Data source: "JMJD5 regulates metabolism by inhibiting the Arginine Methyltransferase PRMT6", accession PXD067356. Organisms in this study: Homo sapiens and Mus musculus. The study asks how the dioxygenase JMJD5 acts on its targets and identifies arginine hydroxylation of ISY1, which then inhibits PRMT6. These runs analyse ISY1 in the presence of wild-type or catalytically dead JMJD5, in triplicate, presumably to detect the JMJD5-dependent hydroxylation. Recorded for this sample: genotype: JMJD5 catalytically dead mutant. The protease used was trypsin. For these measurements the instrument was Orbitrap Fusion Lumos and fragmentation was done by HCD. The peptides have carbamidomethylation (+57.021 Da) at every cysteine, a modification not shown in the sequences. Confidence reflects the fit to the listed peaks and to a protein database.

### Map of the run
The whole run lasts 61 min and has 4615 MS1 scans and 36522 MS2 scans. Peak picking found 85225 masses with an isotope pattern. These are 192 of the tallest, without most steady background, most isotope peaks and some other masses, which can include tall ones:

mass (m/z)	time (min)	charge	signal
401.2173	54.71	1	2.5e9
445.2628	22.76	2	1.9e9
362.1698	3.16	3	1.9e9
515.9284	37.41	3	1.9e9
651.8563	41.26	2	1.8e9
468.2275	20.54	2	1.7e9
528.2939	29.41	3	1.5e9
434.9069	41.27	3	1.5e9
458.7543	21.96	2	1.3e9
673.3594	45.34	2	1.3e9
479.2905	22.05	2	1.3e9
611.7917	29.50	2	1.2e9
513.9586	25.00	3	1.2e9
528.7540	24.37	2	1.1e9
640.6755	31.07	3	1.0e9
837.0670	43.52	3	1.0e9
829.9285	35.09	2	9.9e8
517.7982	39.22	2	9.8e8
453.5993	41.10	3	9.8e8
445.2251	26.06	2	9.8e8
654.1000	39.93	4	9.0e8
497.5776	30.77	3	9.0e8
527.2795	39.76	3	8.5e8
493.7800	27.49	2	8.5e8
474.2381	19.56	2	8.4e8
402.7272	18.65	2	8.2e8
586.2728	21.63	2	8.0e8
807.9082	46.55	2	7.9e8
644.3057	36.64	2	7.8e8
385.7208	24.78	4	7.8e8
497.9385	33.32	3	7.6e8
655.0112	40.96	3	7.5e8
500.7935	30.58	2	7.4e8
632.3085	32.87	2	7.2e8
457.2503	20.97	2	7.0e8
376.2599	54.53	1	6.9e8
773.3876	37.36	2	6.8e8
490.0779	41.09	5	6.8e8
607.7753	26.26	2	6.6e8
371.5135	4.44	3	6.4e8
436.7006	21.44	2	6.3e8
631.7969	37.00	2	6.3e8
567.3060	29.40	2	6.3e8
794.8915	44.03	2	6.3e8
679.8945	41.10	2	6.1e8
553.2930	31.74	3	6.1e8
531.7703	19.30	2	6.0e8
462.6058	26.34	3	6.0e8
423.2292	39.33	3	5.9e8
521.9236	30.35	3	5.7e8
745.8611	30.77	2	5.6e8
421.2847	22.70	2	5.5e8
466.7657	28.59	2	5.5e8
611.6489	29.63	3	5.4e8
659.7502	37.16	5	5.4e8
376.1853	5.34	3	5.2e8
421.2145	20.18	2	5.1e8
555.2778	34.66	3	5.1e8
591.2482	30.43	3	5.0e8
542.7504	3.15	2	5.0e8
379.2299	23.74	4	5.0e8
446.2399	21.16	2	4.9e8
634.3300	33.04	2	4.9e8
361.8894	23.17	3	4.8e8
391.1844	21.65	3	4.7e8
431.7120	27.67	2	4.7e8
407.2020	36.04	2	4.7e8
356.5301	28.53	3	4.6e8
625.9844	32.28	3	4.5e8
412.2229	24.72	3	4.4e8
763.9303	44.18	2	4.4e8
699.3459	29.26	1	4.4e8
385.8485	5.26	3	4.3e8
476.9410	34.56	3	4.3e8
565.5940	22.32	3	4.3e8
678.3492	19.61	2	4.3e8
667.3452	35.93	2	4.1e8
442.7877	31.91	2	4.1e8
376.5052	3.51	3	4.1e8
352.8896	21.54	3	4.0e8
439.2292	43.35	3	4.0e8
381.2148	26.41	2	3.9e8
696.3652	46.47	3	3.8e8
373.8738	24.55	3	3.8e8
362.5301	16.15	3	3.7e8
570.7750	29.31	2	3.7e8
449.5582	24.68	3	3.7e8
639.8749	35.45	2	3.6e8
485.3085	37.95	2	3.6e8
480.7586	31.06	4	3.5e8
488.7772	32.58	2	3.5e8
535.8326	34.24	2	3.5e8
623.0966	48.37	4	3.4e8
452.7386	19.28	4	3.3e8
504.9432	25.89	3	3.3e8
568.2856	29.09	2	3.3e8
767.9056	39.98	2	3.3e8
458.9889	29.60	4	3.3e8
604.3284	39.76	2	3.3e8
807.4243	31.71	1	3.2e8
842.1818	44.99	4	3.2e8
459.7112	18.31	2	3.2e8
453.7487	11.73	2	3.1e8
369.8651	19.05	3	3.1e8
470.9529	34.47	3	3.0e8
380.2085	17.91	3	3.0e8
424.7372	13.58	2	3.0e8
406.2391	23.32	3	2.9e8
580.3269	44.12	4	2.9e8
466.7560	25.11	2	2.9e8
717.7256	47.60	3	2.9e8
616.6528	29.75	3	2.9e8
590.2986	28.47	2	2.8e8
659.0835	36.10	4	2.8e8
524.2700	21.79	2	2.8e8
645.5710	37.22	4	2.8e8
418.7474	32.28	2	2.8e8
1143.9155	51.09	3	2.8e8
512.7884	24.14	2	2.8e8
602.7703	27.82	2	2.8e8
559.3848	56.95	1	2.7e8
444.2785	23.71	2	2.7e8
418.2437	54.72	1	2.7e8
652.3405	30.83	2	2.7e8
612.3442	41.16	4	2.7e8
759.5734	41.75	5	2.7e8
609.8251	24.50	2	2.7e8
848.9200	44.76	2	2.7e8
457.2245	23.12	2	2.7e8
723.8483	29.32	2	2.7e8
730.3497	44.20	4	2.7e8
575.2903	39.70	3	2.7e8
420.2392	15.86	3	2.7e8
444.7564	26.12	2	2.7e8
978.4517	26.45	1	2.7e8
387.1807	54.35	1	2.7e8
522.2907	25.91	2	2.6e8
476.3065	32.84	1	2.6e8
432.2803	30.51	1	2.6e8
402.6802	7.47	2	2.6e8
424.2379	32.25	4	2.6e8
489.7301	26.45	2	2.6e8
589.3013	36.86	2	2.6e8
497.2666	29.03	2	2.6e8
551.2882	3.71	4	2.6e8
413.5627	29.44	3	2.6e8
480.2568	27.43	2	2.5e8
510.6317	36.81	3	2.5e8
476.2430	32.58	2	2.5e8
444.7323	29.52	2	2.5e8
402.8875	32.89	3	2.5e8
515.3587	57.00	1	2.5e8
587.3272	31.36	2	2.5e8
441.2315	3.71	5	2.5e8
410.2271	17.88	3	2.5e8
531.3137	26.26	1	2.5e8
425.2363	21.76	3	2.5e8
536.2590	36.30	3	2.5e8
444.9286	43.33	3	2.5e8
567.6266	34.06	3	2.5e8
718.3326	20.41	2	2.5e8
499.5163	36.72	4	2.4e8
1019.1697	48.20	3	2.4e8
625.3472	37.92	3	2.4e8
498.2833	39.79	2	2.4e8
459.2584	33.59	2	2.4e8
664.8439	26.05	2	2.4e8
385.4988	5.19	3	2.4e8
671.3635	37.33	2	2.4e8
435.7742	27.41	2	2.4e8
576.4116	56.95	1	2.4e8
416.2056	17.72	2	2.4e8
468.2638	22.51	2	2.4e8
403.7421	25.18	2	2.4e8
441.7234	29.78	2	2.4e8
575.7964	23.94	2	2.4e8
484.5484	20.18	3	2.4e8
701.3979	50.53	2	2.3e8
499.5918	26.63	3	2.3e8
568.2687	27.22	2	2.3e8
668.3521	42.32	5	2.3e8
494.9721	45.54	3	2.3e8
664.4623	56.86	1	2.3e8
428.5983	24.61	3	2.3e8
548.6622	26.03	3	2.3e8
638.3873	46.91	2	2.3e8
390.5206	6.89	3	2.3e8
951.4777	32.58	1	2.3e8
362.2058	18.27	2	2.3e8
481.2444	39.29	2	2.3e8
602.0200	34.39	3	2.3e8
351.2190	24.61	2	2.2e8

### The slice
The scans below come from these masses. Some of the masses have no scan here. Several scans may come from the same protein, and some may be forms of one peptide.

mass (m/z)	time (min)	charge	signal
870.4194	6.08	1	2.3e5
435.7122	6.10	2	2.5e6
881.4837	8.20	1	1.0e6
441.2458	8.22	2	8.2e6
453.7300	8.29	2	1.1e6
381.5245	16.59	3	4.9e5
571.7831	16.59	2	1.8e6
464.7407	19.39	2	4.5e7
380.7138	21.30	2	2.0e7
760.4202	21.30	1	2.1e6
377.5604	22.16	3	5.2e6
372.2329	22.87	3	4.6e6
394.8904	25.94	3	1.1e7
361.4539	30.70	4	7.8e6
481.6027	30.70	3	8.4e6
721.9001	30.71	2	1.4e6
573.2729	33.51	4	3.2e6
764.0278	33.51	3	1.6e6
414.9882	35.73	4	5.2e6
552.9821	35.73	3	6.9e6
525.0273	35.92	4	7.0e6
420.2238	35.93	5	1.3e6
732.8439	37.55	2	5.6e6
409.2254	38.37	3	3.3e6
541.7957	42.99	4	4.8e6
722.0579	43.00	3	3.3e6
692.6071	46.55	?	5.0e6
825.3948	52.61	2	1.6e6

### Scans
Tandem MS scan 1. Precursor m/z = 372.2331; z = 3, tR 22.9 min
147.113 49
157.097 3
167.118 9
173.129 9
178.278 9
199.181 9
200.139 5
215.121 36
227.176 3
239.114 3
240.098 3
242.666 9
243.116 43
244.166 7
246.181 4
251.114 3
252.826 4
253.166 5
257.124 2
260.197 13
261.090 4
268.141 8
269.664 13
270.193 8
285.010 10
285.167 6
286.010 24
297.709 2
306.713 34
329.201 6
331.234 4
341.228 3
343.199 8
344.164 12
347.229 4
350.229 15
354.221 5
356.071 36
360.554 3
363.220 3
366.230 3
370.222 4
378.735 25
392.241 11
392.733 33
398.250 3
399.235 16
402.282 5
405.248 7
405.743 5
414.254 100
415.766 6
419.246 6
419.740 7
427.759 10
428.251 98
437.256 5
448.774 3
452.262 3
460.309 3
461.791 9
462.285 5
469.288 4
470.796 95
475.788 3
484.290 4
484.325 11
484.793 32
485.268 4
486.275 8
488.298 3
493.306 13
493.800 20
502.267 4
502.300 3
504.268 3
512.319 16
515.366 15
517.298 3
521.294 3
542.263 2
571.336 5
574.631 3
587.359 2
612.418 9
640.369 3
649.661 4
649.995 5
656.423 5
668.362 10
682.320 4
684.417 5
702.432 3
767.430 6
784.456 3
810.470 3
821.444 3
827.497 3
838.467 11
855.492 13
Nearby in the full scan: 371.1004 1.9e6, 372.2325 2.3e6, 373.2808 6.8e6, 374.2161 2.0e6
Candidate: QRPRFVALK (firm)
Protein: Chromodomain-helicase-DNA-binding protein 1 (CHD1, O14646) (or a close relative)
Interpreted peaks: {"y1": 147.113, "y2": 260.197, "b2-17": 268.141, "b4^2": 269.664, "b2": 285.167, "y3": 331.234, "b5^2": 343.199, "a3": 354.221, "precursor-18^3": 366.230, "b6^2": 392.733, "y7^2": 415.766, "b7-18^2": 419.246, "b7-17^2": 419.740, "b7^2": 428.251, "b8-18^2": 475.788, "b8^2": 484.793, "b4-17": 521.294, "PRFVA internal": 571.336, "b5-17": 668.362, "PRFVAL internal": 684.417, "b6-17": 767.430, "b6": 784.456, "a7": 827.497, "b7-17": 838.467, "b7": 855.492}

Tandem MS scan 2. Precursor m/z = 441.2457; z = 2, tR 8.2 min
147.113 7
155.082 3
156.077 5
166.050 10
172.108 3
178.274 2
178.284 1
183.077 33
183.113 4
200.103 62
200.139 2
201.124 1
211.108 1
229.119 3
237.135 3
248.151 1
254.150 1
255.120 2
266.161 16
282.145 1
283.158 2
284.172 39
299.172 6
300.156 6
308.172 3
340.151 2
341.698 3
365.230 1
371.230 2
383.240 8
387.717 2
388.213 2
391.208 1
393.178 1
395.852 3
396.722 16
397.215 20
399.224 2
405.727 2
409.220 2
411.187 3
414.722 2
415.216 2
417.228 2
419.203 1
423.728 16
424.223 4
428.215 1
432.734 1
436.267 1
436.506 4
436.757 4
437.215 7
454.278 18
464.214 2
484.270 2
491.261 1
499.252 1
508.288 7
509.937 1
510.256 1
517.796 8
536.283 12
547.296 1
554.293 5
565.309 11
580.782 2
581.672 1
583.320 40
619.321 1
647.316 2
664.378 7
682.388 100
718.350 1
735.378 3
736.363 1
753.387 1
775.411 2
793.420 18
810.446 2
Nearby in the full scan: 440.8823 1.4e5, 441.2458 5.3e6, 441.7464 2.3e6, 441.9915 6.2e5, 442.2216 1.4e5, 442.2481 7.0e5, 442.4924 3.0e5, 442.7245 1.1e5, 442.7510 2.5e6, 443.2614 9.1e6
Candidate: AQVEAVHK (firm)
Protein: Band 4.1-like protein 5 (EPB41L5, Q9HCM4)
Interpreted peaks: {"y1": 147.113, "a2": 172.108, "b2-17": 183.077, "b2": 200.103, "VE-28 internal": 201.124, "VE-18 internal": 211.108, "VE internal": 229.119, "VH internal": 237.135, "y2-18": 266.161, "b3-17": 282.145, "y5-18^2": 283.158, "y2": 284.172, "b3": 299.172, "VEA internal": 300.156, "AVH internal": 308.172, "y6^2": 341.698, "y3-18": 365.230, "y3": 383.240, "y7-18^2": 396.722, "y7-17^2": 397.215, "VEAV internal": 399.224, "y7^2": 405.727, "b4-17": 411.187, "b4": 428.215, "precursor-17^2": 432.734, "y4-18": 436.267, "EAVH internal": 437.215, "y4": 454.278, "b5": 499.252, "y5-18": 565.309, "y5": 583.320, "y6-18": 664.378, "y6": 682.388, "b7-17": 718.350, "b7": 735.378, "y7-17": 793.420, "y7": 810.446}

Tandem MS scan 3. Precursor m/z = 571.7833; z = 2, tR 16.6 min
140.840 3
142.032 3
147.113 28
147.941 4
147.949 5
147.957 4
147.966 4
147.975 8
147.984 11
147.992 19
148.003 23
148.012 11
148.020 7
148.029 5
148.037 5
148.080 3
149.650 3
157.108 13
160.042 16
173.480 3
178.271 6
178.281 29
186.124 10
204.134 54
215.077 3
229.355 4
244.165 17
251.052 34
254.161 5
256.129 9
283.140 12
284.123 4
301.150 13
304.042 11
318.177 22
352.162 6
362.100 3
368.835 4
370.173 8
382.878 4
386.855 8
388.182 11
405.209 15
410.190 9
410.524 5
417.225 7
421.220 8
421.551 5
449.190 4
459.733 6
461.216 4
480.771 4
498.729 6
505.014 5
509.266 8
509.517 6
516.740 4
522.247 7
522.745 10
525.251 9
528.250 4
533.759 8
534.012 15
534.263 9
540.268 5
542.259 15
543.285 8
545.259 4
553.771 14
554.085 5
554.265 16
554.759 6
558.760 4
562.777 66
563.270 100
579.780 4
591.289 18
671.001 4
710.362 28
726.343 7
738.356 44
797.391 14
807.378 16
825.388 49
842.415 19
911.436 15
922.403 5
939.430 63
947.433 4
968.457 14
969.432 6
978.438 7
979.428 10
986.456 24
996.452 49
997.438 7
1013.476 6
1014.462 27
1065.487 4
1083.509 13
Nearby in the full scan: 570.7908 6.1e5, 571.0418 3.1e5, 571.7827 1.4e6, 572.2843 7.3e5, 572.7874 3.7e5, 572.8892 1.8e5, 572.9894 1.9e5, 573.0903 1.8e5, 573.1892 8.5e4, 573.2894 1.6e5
Candidate: RPYSSFSNGK (firm)
Protein: Chromodomain-helicase-DNA-binding protein 1 (CHD1, O14646)
Interpreted peaks: {"y1": 147.113, "y2-18": 186.124, "y2": 204.134, "b2": 254.161, "y3-17": 301.150, "y3": 318.177, "y4-17": 388.182, "y4": 405.209, "b3": 417.225, "b8-18^2": 461.216, "b9^2": 498.729, "y5-18": 534.263, "precursor-18^2": 562.777, "precursor-17^2": 563.270, "b5": 591.289, "a6": 710.362, "y7": 726.343, "b6": 738.356, "a7": 797.391, "b7-18": 807.378, "b7": 825.388, "a8": 911.436, "b8-17": 922.403, "b8": 939.430, "a9": 968.457, "y9-17": 969.432, "b9-18": 978.438, "b9-17": 979.428, "y9": 986.456, "b9": 996.452}

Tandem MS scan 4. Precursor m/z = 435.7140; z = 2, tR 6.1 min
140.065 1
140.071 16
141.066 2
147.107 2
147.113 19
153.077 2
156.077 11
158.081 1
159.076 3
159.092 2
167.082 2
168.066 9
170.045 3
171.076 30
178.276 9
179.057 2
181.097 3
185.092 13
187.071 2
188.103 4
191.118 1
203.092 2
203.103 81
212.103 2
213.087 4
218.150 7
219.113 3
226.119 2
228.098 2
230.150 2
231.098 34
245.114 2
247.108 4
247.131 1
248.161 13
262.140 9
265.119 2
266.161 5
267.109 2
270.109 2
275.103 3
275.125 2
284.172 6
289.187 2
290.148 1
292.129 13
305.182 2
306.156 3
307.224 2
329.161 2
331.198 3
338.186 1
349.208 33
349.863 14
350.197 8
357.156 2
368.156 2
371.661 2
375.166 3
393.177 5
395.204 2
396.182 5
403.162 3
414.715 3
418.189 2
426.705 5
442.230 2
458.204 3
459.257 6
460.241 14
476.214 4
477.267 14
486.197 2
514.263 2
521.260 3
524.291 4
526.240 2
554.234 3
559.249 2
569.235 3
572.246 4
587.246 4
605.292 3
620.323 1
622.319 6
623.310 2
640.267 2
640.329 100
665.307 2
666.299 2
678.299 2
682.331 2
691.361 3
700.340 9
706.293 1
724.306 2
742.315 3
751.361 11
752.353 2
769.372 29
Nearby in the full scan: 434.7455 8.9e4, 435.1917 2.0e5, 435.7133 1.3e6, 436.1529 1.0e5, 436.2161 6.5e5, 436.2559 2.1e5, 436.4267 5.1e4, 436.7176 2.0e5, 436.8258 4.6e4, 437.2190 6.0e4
Candidate: TEYQTTK (firm)
Protein: Band 4.1-like protein 5 (EPB41L5, Q9HCM4)
Interpreted peaks: {"y1": 147.113, "a2": 203.103, "b2-18": 213.087, "y2-18": 230.150, "b2": 231.098, "y2": 248.161, "YQ internal": 292.129, "y3-18": 331.198, "y3": 349.208, "YQT-18 internal": 375.166, "YQT internal": 393.177, "precursor-18^2": 426.705, "y4-18": 459.257, "y4-17": 460.241, "y4": 477.267, "y5-18": 622.319, "y5-17": 623.310, "y5": 640.329, "y6-18": 751.361, "y6-17": 752.353, "y6": 769.372}

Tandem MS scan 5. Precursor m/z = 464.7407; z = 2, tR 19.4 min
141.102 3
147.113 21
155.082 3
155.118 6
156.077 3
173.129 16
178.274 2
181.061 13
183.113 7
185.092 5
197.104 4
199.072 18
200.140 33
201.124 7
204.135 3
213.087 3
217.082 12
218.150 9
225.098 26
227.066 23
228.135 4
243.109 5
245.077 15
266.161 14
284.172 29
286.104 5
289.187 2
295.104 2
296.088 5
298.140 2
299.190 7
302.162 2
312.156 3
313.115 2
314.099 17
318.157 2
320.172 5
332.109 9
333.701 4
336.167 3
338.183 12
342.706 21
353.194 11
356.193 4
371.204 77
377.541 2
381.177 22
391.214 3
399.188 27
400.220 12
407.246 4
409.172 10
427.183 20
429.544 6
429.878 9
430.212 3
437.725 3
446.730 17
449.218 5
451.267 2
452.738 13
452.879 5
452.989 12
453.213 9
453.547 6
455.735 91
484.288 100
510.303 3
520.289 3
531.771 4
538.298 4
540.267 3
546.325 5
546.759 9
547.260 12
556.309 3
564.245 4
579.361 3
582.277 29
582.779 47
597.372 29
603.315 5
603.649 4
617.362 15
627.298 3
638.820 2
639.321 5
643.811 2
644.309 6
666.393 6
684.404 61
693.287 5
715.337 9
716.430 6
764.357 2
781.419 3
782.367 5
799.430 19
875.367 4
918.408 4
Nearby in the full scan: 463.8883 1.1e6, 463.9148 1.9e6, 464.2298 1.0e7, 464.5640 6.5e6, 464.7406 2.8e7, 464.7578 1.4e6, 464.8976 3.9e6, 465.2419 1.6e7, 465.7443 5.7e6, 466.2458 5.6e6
Candidate: EDSLLSHK (firm)
Protein: Band 4.1-like protein 5 (EPB41L5, Q9HCM4)
Interpreted peaks: {"y1": 147.113, "SL-28 internal": 173.129, "SL-18 internal": 183.113, "SH-28 internal": 197.104, "SL internal": 201.124, "a2": 217.082, "SH internal": 225.098, "b2-18": 227.066, "b2": 245.077, "y2-18": 266.161, "y2": 284.172, "y5^2": 299.190, "b3-18": 314.099, "LSH-18 internal": 320.172, "b3": 332.109, "y6-18^2": 333.701, "LSH internal": 338.183, "y6^2": 342.706, "y3-18": 353.194, "y3": 371.204, "y7-18^2": 391.214, "y7^2": 400.220, "b4-18": 427.183, "LLSH internal": 451.267, "precursor-18^2": 455.735, "y4": 484.288, "b5-18": 540.267, "y5-18": 579.361, "y5": 597.372, "b6-18": 627.298, "y6-18": 666.393, "y6": 684.404, "b7-18": 764.357, "y7-18": 781.419, "b7": 782.367, "y7": 799.430}

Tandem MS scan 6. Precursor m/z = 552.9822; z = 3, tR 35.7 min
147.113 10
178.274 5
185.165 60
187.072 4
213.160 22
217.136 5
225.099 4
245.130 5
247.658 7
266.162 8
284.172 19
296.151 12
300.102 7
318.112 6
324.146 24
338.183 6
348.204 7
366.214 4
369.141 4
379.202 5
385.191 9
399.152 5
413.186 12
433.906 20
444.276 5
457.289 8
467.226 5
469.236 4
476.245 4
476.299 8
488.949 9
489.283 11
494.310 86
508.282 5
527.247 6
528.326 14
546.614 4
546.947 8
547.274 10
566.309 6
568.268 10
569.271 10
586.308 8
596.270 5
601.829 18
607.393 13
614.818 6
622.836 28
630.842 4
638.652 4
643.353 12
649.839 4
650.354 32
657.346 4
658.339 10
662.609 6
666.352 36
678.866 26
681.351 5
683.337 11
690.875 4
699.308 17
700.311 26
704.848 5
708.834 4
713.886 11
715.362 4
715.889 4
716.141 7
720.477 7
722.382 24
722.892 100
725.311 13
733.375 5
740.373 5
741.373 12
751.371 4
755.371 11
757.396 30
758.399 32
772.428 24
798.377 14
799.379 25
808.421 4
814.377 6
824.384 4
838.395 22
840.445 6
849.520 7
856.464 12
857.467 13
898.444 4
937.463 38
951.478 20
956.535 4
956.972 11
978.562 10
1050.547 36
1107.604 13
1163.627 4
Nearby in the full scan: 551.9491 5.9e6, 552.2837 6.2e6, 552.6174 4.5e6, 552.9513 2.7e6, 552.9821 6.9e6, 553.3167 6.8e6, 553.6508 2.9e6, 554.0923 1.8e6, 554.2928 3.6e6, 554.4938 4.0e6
Candidate: LVISHEEELIPLHK (firm)
Protein: Chromodomain-helicase-DNA-binding protein 1 (CHD1, O14646)
Interpreted peaks: {"y1": 147.113, "a2": 185.165, "b2": 213.160, "SH internal": 225.099, "y4^2": 247.658, "y2-18": 266.162, "y2": 284.172, "ISH internal": 338.183, "PLH internal": 348.204, "ISHE internal": 467.226, "b8^2": 469.236, "y4-18": 476.299, "y4": 494.310, "y5": 607.393, "y10^2": 622.836, "b11^2": 630.842, "y11-18^2": 657.346, "y11^2": 666.352, "y12-18^2": 713.886, "y6": 720.477, "y12^2": 722.892, "y13^2": 772.428, "b7": 808.421, "y7": 849.520, "b8": 937.463, "y8": 978.562, "b9": 1050.547, "y9": 1107.604, "b10": 1163.627}
Probable co-eluting peptide: HWPFMVVNDAGRPK/3 at m/z 551.95, with b2 324.146, y4 457.289, y5 528.326, b4 568.268, y6 643.353, b5 699.308, y7 757.396, b6 798.377, y8 856.464

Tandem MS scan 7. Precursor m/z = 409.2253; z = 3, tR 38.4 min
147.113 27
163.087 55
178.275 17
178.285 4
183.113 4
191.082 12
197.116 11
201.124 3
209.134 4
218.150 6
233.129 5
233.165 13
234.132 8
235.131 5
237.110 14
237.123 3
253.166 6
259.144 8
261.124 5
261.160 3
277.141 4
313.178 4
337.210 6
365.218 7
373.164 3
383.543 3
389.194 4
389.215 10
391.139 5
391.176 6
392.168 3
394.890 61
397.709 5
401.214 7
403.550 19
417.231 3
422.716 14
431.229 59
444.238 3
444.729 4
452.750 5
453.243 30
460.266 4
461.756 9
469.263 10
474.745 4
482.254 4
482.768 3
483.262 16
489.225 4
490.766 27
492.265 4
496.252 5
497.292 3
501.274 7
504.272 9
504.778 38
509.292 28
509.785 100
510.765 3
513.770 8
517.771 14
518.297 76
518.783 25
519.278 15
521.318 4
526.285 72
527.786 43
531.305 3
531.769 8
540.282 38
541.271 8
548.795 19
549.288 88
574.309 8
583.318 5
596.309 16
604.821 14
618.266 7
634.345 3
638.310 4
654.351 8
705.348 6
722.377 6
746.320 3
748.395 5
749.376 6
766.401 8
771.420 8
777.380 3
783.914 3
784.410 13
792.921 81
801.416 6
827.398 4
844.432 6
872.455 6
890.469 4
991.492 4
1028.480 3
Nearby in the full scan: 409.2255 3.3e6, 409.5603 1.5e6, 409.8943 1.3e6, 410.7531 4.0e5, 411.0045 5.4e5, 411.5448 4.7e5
Candidate: (carb)-FLRNMRFAK (good)
Protein: Large ribosomal subunit protein eL29 (RPL29, P47914)
Interpreted peaks: {"y1": 147.113, "a1": 163.087, "y3^2": 183.113, "b1": 191.082, "y2-17": 201.124, "y2": 218.150, "y3": 365.218, "precursor-17^3": 403.550, "b6-17^2": 422.716, "b6^2": 431.229, "y7-17^2": 453.243, "b3": 460.266, "y7^2": 461.756, "b7-17^2": 496.252, "y8-17^2": 509.785, "y8^2": 518.297, "y4": 521.318, "b8-17^2": 531.769, "b8^2": 540.282, "b4": 574.309, "b5": 705.348, "y6-17": 749.376, "y6": 766.401, "b6-17": 844.432, "b7-17": 991.492}

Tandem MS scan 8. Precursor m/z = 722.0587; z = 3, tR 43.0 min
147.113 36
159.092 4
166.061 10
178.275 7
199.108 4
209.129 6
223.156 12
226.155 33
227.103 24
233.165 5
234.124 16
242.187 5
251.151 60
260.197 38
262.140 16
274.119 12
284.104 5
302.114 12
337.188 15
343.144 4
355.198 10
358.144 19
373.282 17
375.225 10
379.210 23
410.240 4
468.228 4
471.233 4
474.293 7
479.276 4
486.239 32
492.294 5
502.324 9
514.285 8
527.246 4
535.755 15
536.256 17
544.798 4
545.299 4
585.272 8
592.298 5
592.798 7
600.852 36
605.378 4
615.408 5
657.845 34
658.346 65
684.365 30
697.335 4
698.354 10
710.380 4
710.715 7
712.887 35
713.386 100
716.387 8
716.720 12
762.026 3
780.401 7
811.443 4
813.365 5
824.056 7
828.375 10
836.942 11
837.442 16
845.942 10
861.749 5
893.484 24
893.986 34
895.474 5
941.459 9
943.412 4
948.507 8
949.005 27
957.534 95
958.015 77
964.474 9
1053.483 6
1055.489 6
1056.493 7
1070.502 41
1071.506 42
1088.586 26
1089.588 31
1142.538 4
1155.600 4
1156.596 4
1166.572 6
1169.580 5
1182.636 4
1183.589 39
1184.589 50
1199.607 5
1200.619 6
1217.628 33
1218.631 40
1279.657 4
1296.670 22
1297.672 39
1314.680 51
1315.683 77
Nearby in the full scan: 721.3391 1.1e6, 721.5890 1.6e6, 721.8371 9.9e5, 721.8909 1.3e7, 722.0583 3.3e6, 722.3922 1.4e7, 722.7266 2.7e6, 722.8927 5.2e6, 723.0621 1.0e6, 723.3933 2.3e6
Candidate: LHQLLDEDLRQTVEVLDK (firm)
Protein: E3 ubiquitin-protein ligase TRIM8 (TRIM8, Q9BZR9)
Interpreted peaks: {"y1": 147.113, "a2": 223.156, "b2": 251.151, "y2": 262.140, "y3": 375.225, "b3": 379.210, "y4": 474.293, "b4": 492.294, "y10^2": 600.852, "b5": 605.378, "y17^3": 684.365, "precursor-17^3": 716.387, "precursor-17^3+i": 716.720, "y13^2": 780.401, "y14^2": 836.942, "y14^2+i": 837.442, "b14^2": 845.942, "y15^2": 893.484, "y15^2+i": 893.986, "b15^2": 895.474, "y16-18^2": 948.507, "y16-17^2": 949.005, "b8": 964.474}
Probable co-eluting peptide: KPEMPNMLEILK/2 at m/z 721.89, with b2 226.155, y2 260.197, b3 355.198, y3 373.282, b4 486.239, y4 502.324, y5 615.408, b6 697.335, b7 828.375, b8 941.459, b9 1070.502, y9 1088.586, b10 1183.589, y10 1217.628, b11 1296.670, y11 1314.680

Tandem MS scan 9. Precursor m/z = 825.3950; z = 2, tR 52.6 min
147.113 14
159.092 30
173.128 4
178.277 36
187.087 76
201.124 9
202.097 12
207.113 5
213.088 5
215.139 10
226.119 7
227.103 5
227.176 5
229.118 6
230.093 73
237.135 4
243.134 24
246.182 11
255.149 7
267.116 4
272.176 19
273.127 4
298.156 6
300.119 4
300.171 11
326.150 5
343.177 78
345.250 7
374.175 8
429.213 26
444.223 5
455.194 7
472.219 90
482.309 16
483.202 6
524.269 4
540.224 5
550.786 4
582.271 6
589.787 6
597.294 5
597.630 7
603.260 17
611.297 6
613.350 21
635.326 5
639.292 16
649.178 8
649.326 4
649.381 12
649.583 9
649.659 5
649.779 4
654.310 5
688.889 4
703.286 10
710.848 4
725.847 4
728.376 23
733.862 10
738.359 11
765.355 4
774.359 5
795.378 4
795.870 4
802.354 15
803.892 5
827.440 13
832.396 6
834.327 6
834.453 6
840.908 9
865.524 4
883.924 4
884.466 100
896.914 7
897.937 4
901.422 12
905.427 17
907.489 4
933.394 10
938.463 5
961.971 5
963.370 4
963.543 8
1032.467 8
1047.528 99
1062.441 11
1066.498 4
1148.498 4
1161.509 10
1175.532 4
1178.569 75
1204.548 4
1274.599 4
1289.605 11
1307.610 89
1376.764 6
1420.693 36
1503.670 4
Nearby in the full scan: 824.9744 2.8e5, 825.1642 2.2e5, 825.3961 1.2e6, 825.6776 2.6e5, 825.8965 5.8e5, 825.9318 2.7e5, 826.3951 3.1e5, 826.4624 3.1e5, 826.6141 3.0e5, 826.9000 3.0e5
Candidate: (carb)-WLEMYGVDMHVVK (fair)
Protein: Band 4.1-like protein 5 (EPB41L5, Q9HCM4), if the peptide is right
Interpreted peaks: {"y1": 147.113, "immonium W": 159.092, "a1": 202.097, "LE-28 internal": 215.139, "b1": 230.093, "HV internal": 237.135, "LE internal": 243.134, "y2": 246.182, "b2": 343.177, "y3": 345.250, "LEM internal": 374.175, "a3": 444.223, "b3": 472.219, "y4": 482.309, "VDMH internal": 483.202, "y9^2": 524.269, "y10^2": 589.787, "b4": 603.260, "y5": 613.350, "y11^2": 654.310, "y12^2": 710.848, "y6": 728.376, "y7": 827.440, "y8": 884.466, "y9": 1047.528, "y10": 1178.569, "y11-18": 1289.605, "y11": 1307.610, "y12": 1420.693, "b12": 1503.670}

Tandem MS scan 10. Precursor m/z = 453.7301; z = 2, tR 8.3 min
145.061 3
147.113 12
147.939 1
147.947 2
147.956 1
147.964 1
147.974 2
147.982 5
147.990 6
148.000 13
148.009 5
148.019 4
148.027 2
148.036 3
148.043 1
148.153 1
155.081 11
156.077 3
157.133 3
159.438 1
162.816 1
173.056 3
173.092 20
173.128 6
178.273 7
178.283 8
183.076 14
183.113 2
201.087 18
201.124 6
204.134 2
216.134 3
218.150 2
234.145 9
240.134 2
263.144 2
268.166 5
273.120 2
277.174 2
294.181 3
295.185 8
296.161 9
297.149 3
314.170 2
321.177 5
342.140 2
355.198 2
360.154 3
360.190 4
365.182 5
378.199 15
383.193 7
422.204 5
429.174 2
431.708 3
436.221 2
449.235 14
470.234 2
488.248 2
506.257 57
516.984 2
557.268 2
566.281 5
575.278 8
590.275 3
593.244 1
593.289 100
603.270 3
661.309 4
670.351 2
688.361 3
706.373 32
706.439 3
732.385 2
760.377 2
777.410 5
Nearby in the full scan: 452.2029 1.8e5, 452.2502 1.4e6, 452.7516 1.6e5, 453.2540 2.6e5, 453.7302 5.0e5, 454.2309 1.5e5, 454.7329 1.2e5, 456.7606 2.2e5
Candidate: EALSGAGSSK (firm)
Protein: Chromodomain-helicase-DNA-binding protein 1 (CHD1, O14646)
Interpreted peaks: {"SG internal": 145.061, "y1": 147.113, "a2": 173.092, "LS-28 internal": 173.128, "b2-18": 183.076, "LS-18 internal": 183.113, "b2": 201.087, "LS internal": 201.124, "y2-18": 216.134, "y2": 234.145, "SGAG internal": 273.120, "b3-18": 296.161, "y7^2": 297.149, "b3": 314.170, "y3": 321.177, "y4-18": 360.190, "y4": 378.199, "b4-18": 383.193, "y5": 449.235, "y6-18": 488.248, "y6": 506.257, "y7-18": 575.278, "y7": 593.289, "y8-18": 688.361, "y8": 706.373, "y9-17": 760.377, "y9": 777.410}

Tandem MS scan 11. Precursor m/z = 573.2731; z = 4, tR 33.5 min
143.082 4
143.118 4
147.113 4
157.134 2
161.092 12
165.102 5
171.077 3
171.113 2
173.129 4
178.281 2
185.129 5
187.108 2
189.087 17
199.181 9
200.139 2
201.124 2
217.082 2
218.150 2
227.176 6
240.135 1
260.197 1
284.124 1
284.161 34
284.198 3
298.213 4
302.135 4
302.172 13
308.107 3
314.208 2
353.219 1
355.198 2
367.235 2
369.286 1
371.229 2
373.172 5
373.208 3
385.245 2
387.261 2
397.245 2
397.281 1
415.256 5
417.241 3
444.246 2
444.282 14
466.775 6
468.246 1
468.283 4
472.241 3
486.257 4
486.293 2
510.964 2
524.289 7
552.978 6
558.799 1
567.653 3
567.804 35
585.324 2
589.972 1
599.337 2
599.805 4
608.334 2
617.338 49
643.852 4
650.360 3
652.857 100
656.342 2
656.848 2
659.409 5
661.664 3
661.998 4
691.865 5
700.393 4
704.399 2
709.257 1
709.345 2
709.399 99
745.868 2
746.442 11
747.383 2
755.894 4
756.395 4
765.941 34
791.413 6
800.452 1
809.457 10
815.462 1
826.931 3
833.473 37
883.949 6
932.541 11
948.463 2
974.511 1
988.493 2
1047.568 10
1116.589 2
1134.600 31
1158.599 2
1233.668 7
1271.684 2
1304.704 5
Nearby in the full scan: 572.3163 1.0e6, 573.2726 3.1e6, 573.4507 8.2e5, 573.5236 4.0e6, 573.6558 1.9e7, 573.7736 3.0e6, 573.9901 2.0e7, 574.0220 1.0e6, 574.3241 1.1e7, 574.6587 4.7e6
Candidate: FCSENAAQALHLGERMQEAK (good)
Protein: E3 ubiquitin-protein ligase TRIM8 (TRIM8, Q9BZR9)
Interpreted peaks: {"y1": 147.113, "y2-18": 200.139, "y2-17": 201.124, "y2": 218.150, "b2": 308.107, "y10^2": 599.805, "y11^2": 656.342, "y11^2+i": 656.848, "y18^3": 661.664, "y18^3+i": 661.998, "y12^2": 691.865, "b6": 709.257, "y13-17^2": 747.383, "y13^2": 755.894, "y13^2+i": 756.395, "y14^2": 791.413, "y15^2": 826.931, "y16^2": 883.949, "y8": 948.463}
Probable co-eluting peptide: TSILAVSDVSSSKPSIK/3 at m/z 573.66, with b2 189.087, y2 260.197, b3 302.172, b4 415.256, y4 444.282, b5 486.293, y6 659.409, y7 746.442, y8 833.473, y9 932.541, y10 1047.568, y11 1134.600, y12 1233.668, y13 1304.704

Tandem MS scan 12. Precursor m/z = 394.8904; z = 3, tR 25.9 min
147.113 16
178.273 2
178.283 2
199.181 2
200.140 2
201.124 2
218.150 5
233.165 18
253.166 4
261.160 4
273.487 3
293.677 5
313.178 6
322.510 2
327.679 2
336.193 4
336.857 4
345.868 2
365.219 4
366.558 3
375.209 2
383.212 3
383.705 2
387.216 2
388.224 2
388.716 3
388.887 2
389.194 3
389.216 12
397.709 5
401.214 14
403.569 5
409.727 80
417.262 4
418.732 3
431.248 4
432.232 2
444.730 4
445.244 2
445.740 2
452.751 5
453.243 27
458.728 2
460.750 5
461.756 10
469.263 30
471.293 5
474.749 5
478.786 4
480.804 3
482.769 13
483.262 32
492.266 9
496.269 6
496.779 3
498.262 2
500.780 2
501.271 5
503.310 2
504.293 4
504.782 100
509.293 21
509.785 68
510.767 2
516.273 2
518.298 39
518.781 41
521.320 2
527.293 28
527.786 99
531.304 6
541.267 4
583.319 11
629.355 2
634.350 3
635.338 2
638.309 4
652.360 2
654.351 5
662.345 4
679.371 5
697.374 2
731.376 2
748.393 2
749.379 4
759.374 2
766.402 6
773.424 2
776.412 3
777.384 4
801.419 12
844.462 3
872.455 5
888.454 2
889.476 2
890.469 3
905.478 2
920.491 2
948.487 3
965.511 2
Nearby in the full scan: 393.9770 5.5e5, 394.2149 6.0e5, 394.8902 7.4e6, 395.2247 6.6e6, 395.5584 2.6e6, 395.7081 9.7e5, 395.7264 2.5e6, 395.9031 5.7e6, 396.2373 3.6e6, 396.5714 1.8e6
Compared with scan 7, this peptide measures about 43.00 Da lighter. Recurring here: scan 7's y1, y2, y3, y4, y6, y7^2 and y8^2. Moved by the same mass, divided by the ion's charge: that scan's b3 to 417.262, b4 to 531.304, b5 to 662.345, b6^2 to 409.727, b8^2 to 518.781.
Candidate: FLRNMRFAK (firm)
Protein: Large ribosomal subunit protein eL29 (RPL29, P47914)
Interpreted peaks: {"y1": 147.113, "y2-18": 200.140, "y2-17": 201.124, "y2": 218.150, "a2": 233.165, "b2": 261.160, "y8^3": 345.868, "y3": 365.219, "y6^2": 383.705, "precursor-18^3": 388.887, "precursor-17^3": 389.216, "b6-17^2": 401.214, "b6^2": 409.727, "b3": 417.262, "y7-17^2": 453.243, "y7^2": 461.756, "b7-17^2": 474.749, "b7^2": 483.262, "y4-18": 503.310, "y4-17": 504.293, "y8-17^2": 509.785, "y8^2": 518.298, "b8^2": 518.781, "y4": 521.320, "b4": 531.304, "a5": 634.350, "y5-17": 635.338, "y5": 652.360, "b5": 662.345, "y6-17": 749.379, "y6": 766.402, "b6-17": 801.419, "y7-17": 905.478, "b7-17": 948.487, "b7": 965.511}

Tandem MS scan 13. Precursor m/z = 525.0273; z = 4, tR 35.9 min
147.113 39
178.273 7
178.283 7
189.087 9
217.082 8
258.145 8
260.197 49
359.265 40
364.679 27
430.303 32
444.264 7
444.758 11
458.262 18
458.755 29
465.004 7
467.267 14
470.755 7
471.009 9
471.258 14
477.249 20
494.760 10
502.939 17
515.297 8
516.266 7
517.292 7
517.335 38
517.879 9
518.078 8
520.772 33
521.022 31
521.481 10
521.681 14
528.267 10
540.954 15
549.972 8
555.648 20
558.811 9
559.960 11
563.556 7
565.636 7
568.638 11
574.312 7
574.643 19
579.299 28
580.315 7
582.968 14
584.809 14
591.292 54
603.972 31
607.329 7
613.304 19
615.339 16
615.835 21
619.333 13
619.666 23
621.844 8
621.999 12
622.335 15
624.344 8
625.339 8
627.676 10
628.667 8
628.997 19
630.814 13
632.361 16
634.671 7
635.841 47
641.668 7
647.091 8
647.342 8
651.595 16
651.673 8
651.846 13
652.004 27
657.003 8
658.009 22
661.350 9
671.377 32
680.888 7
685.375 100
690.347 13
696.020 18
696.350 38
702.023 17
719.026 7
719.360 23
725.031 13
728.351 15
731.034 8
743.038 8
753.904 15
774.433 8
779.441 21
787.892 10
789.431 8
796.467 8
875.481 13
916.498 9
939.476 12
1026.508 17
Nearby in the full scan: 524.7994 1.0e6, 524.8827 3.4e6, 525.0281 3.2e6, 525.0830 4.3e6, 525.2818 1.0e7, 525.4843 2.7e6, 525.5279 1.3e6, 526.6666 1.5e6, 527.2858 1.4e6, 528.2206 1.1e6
Candidate: SETDLRRLGELVHNGCIK (firm)
Protein: Chromodomain-helicase-DNA-binding protein 1 (CHD1, O14646)
Interpreted peaks: {"y1": 147.113, "a2": 189.087, "b2": 217.082, "y2": 260.197, "y6^2": 364.679, "y8^2": 470.755, "y16^4": 471.009, "y16^4+i": 471.258, "y4": 477.249, "b13^3": 502.939, "precursor-17^4": 520.772, "precursor-17^4+i": 521.022, "b14^3": 540.954, "y14^3": 555.648, "b15^3": 559.960, "b10^2": 579.299, "y5": 591.292, "b16^3": 613.304, "y16^3": 627.676, "b11^2": 635.841, "b12^2": 685.375, "y6": 728.351, "b13^2": 753.904}
Probable co-eluting peptide: QELGRVIHLSNLPHSGYSDSAVLK/5 at m/z 524.88, with y3 359.265, y4 430.303, y5 517.335, y6 632.361, b7 796.467, y9 939.476, y10 1026.508

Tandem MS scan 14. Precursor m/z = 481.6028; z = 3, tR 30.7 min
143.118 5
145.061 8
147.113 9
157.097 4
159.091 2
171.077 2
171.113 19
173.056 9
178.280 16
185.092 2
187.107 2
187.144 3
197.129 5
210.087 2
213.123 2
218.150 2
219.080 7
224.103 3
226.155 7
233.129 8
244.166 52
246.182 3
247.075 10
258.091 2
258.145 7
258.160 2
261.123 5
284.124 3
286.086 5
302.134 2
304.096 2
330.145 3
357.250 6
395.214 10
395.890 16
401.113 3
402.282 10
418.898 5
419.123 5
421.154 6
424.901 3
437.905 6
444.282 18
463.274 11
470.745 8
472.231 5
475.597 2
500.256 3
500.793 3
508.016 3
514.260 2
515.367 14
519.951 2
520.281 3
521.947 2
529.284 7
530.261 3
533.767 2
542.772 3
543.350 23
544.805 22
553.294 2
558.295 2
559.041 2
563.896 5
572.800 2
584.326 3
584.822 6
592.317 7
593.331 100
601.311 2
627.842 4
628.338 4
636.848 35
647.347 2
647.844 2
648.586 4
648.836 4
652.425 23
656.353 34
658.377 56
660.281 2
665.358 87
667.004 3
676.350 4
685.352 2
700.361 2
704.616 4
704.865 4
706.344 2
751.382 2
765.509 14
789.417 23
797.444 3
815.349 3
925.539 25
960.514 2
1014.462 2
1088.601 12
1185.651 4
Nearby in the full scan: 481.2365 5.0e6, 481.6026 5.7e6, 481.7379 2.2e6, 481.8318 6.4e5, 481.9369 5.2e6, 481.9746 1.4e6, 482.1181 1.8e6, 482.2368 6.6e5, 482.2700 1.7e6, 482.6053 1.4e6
Candidate: IGSPYCLHLRVK (firm)
Protein: Band 4.1-like protein 5 (EPB41L5, Q9HCM4)
Interpreted peaks: {"a2": 143.118, "GS internal": 145.061, "y1": 147.113, "SP-28 internal": 157.097, "b2": 171.113, "SP internal": 185.092, "PY-28 internal": 233.129, "y2": 246.182, "b3": 258.145, "PY internal": 261.123, "y9^3": 395.890, "y3": 402.282, "PYC internal": 421.154, "y10^3": 424.901, "y7^2": 463.274, "precursor-18^3": 475.597, "y4": 515.367, "y8^2": 544.805, "y9-17^2": 584.822, "y9^2": 593.331, "y10-18^2": 627.842, "y10-17^2": 628.338, "y10^2": 636.848, "y5": 652.425, "y11-18^2": 656.353, "b6-18": 660.281, "y11^2": 665.358, "y6": 765.509, "y7": 925.539, "y8": 1088.601, "y9": 1185.651}

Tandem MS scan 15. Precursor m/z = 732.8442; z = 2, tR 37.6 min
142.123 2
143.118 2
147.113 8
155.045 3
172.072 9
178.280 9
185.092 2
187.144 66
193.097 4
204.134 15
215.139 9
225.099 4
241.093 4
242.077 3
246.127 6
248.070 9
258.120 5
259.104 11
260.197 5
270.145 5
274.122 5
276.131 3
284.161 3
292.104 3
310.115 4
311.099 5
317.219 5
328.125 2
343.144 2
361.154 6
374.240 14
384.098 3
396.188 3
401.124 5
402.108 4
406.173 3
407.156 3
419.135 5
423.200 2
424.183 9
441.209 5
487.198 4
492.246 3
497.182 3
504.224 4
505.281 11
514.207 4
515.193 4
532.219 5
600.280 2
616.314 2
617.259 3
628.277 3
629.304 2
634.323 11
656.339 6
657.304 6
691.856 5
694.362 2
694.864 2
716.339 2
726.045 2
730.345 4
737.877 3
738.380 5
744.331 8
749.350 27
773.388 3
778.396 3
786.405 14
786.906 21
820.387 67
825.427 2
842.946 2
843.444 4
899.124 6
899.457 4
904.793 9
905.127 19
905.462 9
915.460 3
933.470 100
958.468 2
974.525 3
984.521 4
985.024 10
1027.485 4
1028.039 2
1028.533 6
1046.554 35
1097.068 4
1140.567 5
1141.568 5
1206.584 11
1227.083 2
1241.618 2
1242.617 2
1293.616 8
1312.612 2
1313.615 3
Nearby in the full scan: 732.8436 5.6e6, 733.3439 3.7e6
Candidate: GNSCILADEMGLGK (firm)
Protein: Chromodomain-helicase-DNA-binding protein 1 (CHD1, O14646)
Interpreted peaks: {"y1": 147.113, "b2-17": 155.045, "b2": 172.072, "y2": 204.134, "b3-18": 241.093, "b3-17": 242.077, "CI-28 internal": 246.127, "SC internal": 248.070, "b3": 259.104, "CI internal": 274.122, "y3": 317.219, "SCI-18 internal": 343.144, "SCI internal": 361.154, "y4": 374.240, "b4-18": 401.124, "b4-17": 402.108, "b4": 419.135, "a5": 504.224, "y5": 505.281, "b5-18": 514.207, "b5-17": 515.193, "b5": 532.219, "y6-18": 616.314, "b6-17": 628.277, "y6": 634.323, "b7": 716.339, "y7": 749.350, "y8": 820.387, "y9-18": 915.460, "y9": 933.470, "y10": 1046.554, "y11": 1206.584, "y12": 1293.616}

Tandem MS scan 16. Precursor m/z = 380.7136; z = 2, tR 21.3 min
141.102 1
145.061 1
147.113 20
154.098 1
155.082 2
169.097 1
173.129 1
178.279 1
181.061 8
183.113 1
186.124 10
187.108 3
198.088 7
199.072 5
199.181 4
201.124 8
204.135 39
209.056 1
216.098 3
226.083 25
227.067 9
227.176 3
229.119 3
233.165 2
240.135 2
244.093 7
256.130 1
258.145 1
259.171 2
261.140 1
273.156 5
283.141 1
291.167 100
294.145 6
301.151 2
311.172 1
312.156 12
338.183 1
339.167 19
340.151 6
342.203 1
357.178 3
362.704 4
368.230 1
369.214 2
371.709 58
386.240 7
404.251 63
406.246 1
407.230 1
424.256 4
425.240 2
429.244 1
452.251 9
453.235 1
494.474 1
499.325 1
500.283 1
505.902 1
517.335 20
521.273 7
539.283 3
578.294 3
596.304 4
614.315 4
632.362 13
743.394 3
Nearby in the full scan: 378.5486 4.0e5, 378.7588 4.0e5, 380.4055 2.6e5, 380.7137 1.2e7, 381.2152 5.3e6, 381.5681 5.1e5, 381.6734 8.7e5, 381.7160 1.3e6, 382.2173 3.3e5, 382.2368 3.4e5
Candidate: QDILSGK (firm)
Protein: Band 4.1-like protein 5 (EPB41L5, Q9HCM4) (or a close relative)
Interpreted peaks: {"SG internal": 145.061, "y1": 147.113, "LS-28 internal": 173.129, "LS-18 internal": 183.113, "y2-18": 186.124, "y2-17": 187.108, "IL-28 internal": 199.181, "LS internal": 201.124, "y2": 204.135, "a2": 216.098, "b2-18": 226.083, "b2-17": 227.067, "IL internal": 227.176, "DI internal": 229.119, "LSG-18 internal": 240.135, "b2": 244.093, "LSG internal": 258.145, "y5^2": 259.171, "y3-18": 273.156, "y3": 291.167, "b3-18": 339.167, "b3-17": 340.151, "DIL internal": 342.203, "b3": 357.178, "precursor-18^2": 371.709, "y4-18": 386.240, "y4": 404.251, "b4-18": 452.251, "b4-17": 453.235, "y5-18": 499.325, "y5": 517.335, "b5-18": 539.283, "b6-18": 596.304, "b6": 614.315, "y6": 632.362}

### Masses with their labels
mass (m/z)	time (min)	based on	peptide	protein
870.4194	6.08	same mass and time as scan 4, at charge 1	TEYQTTK	EPB41L5
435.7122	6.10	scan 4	TEYQTTK	EPB41L5
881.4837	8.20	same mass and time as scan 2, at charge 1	AQVEAVHK	EPB41L5
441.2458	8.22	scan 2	AQVEAVHK	EPB41L5
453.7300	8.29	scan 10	EALSGAGSSK	CHD1
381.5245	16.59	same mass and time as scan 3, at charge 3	RPYSSFSNGK	CHD1
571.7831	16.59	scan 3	RPYSSFSNGK	CHD1
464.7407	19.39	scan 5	EDSLLSHK	EPB41L5
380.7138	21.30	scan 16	QDILSGK	EPB41L5 (or a close relative)
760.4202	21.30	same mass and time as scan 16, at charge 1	QDILSGK	EPB41L5 (or a close relative)
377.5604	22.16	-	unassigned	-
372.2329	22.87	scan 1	QRPRFVALK	CHD1 (or a close relative)
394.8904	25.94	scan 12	FLRNMRFAK	RPL29
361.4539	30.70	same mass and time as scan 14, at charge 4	IGSPYCLHLRVK	EPB41L5
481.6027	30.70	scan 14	IGSPYCLHLRVK	EPB41L5
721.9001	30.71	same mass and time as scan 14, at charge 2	IGSPYCLHLRVK	EPB41L5
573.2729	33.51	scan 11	FCSENAAQALHLGERMQEAK	TRIM8
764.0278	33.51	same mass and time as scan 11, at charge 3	FCSENAAQALHLGERMQEAK	TRIM8
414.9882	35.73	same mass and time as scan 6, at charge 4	LVISHEEELIPLHK	CHD1
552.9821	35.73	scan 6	LVISHEEELIPLHK	CHD1
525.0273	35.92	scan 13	SETDLRRLGELVHNGCIK	CHD1
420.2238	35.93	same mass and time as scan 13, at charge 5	SETDLRRLGELVHNGCIK	CHD1
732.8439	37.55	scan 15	GNSCILADEMGLGK	CHD1
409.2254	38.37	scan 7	(carb)-FLRNMRFAK	RPL29
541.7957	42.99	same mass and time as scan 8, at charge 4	LHQLLDEDLRQTVEVLDK	TRIM8
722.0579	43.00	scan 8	LHQLLDEDLRQTVEVLDK	TRIM8
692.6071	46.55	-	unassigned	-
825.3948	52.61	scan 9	(carb)-WLEMYGVDMHVVK (uncertain)	EPB41L5, if the peptide is right

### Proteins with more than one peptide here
- Scans 1, 3, 6, 10, 13 and 15: 6 peptides of Chromodomain-helicase-DNA-binding protein 1 (CHD1, O14646). These scans cover residues 459-467, 499-512, 1161-1178, 1213-1226, 1321-1330 and 1574-1583 of its 1710 residues. 1 of the peptides could also come from a close relative.
- Scans 2, 4, 5, 14 and 16: 5 peptides of Band 4.1-like protein 5 (EPB41L5, Q9HCM4). These scans cover residues 110-121, 145-151, 351-357, 569-576 and 580-587 of its 733 residues. 1 of the peptides could also come from a close relative. Scan 9 may belong here too.
- Scans 8 and 11: 2 peptides of E3 ubiquitin-protein ligase TRIM8 (TRIM8, Q9BZR9). These scans cover residues 239-256 and 261-280 of its 551 residues.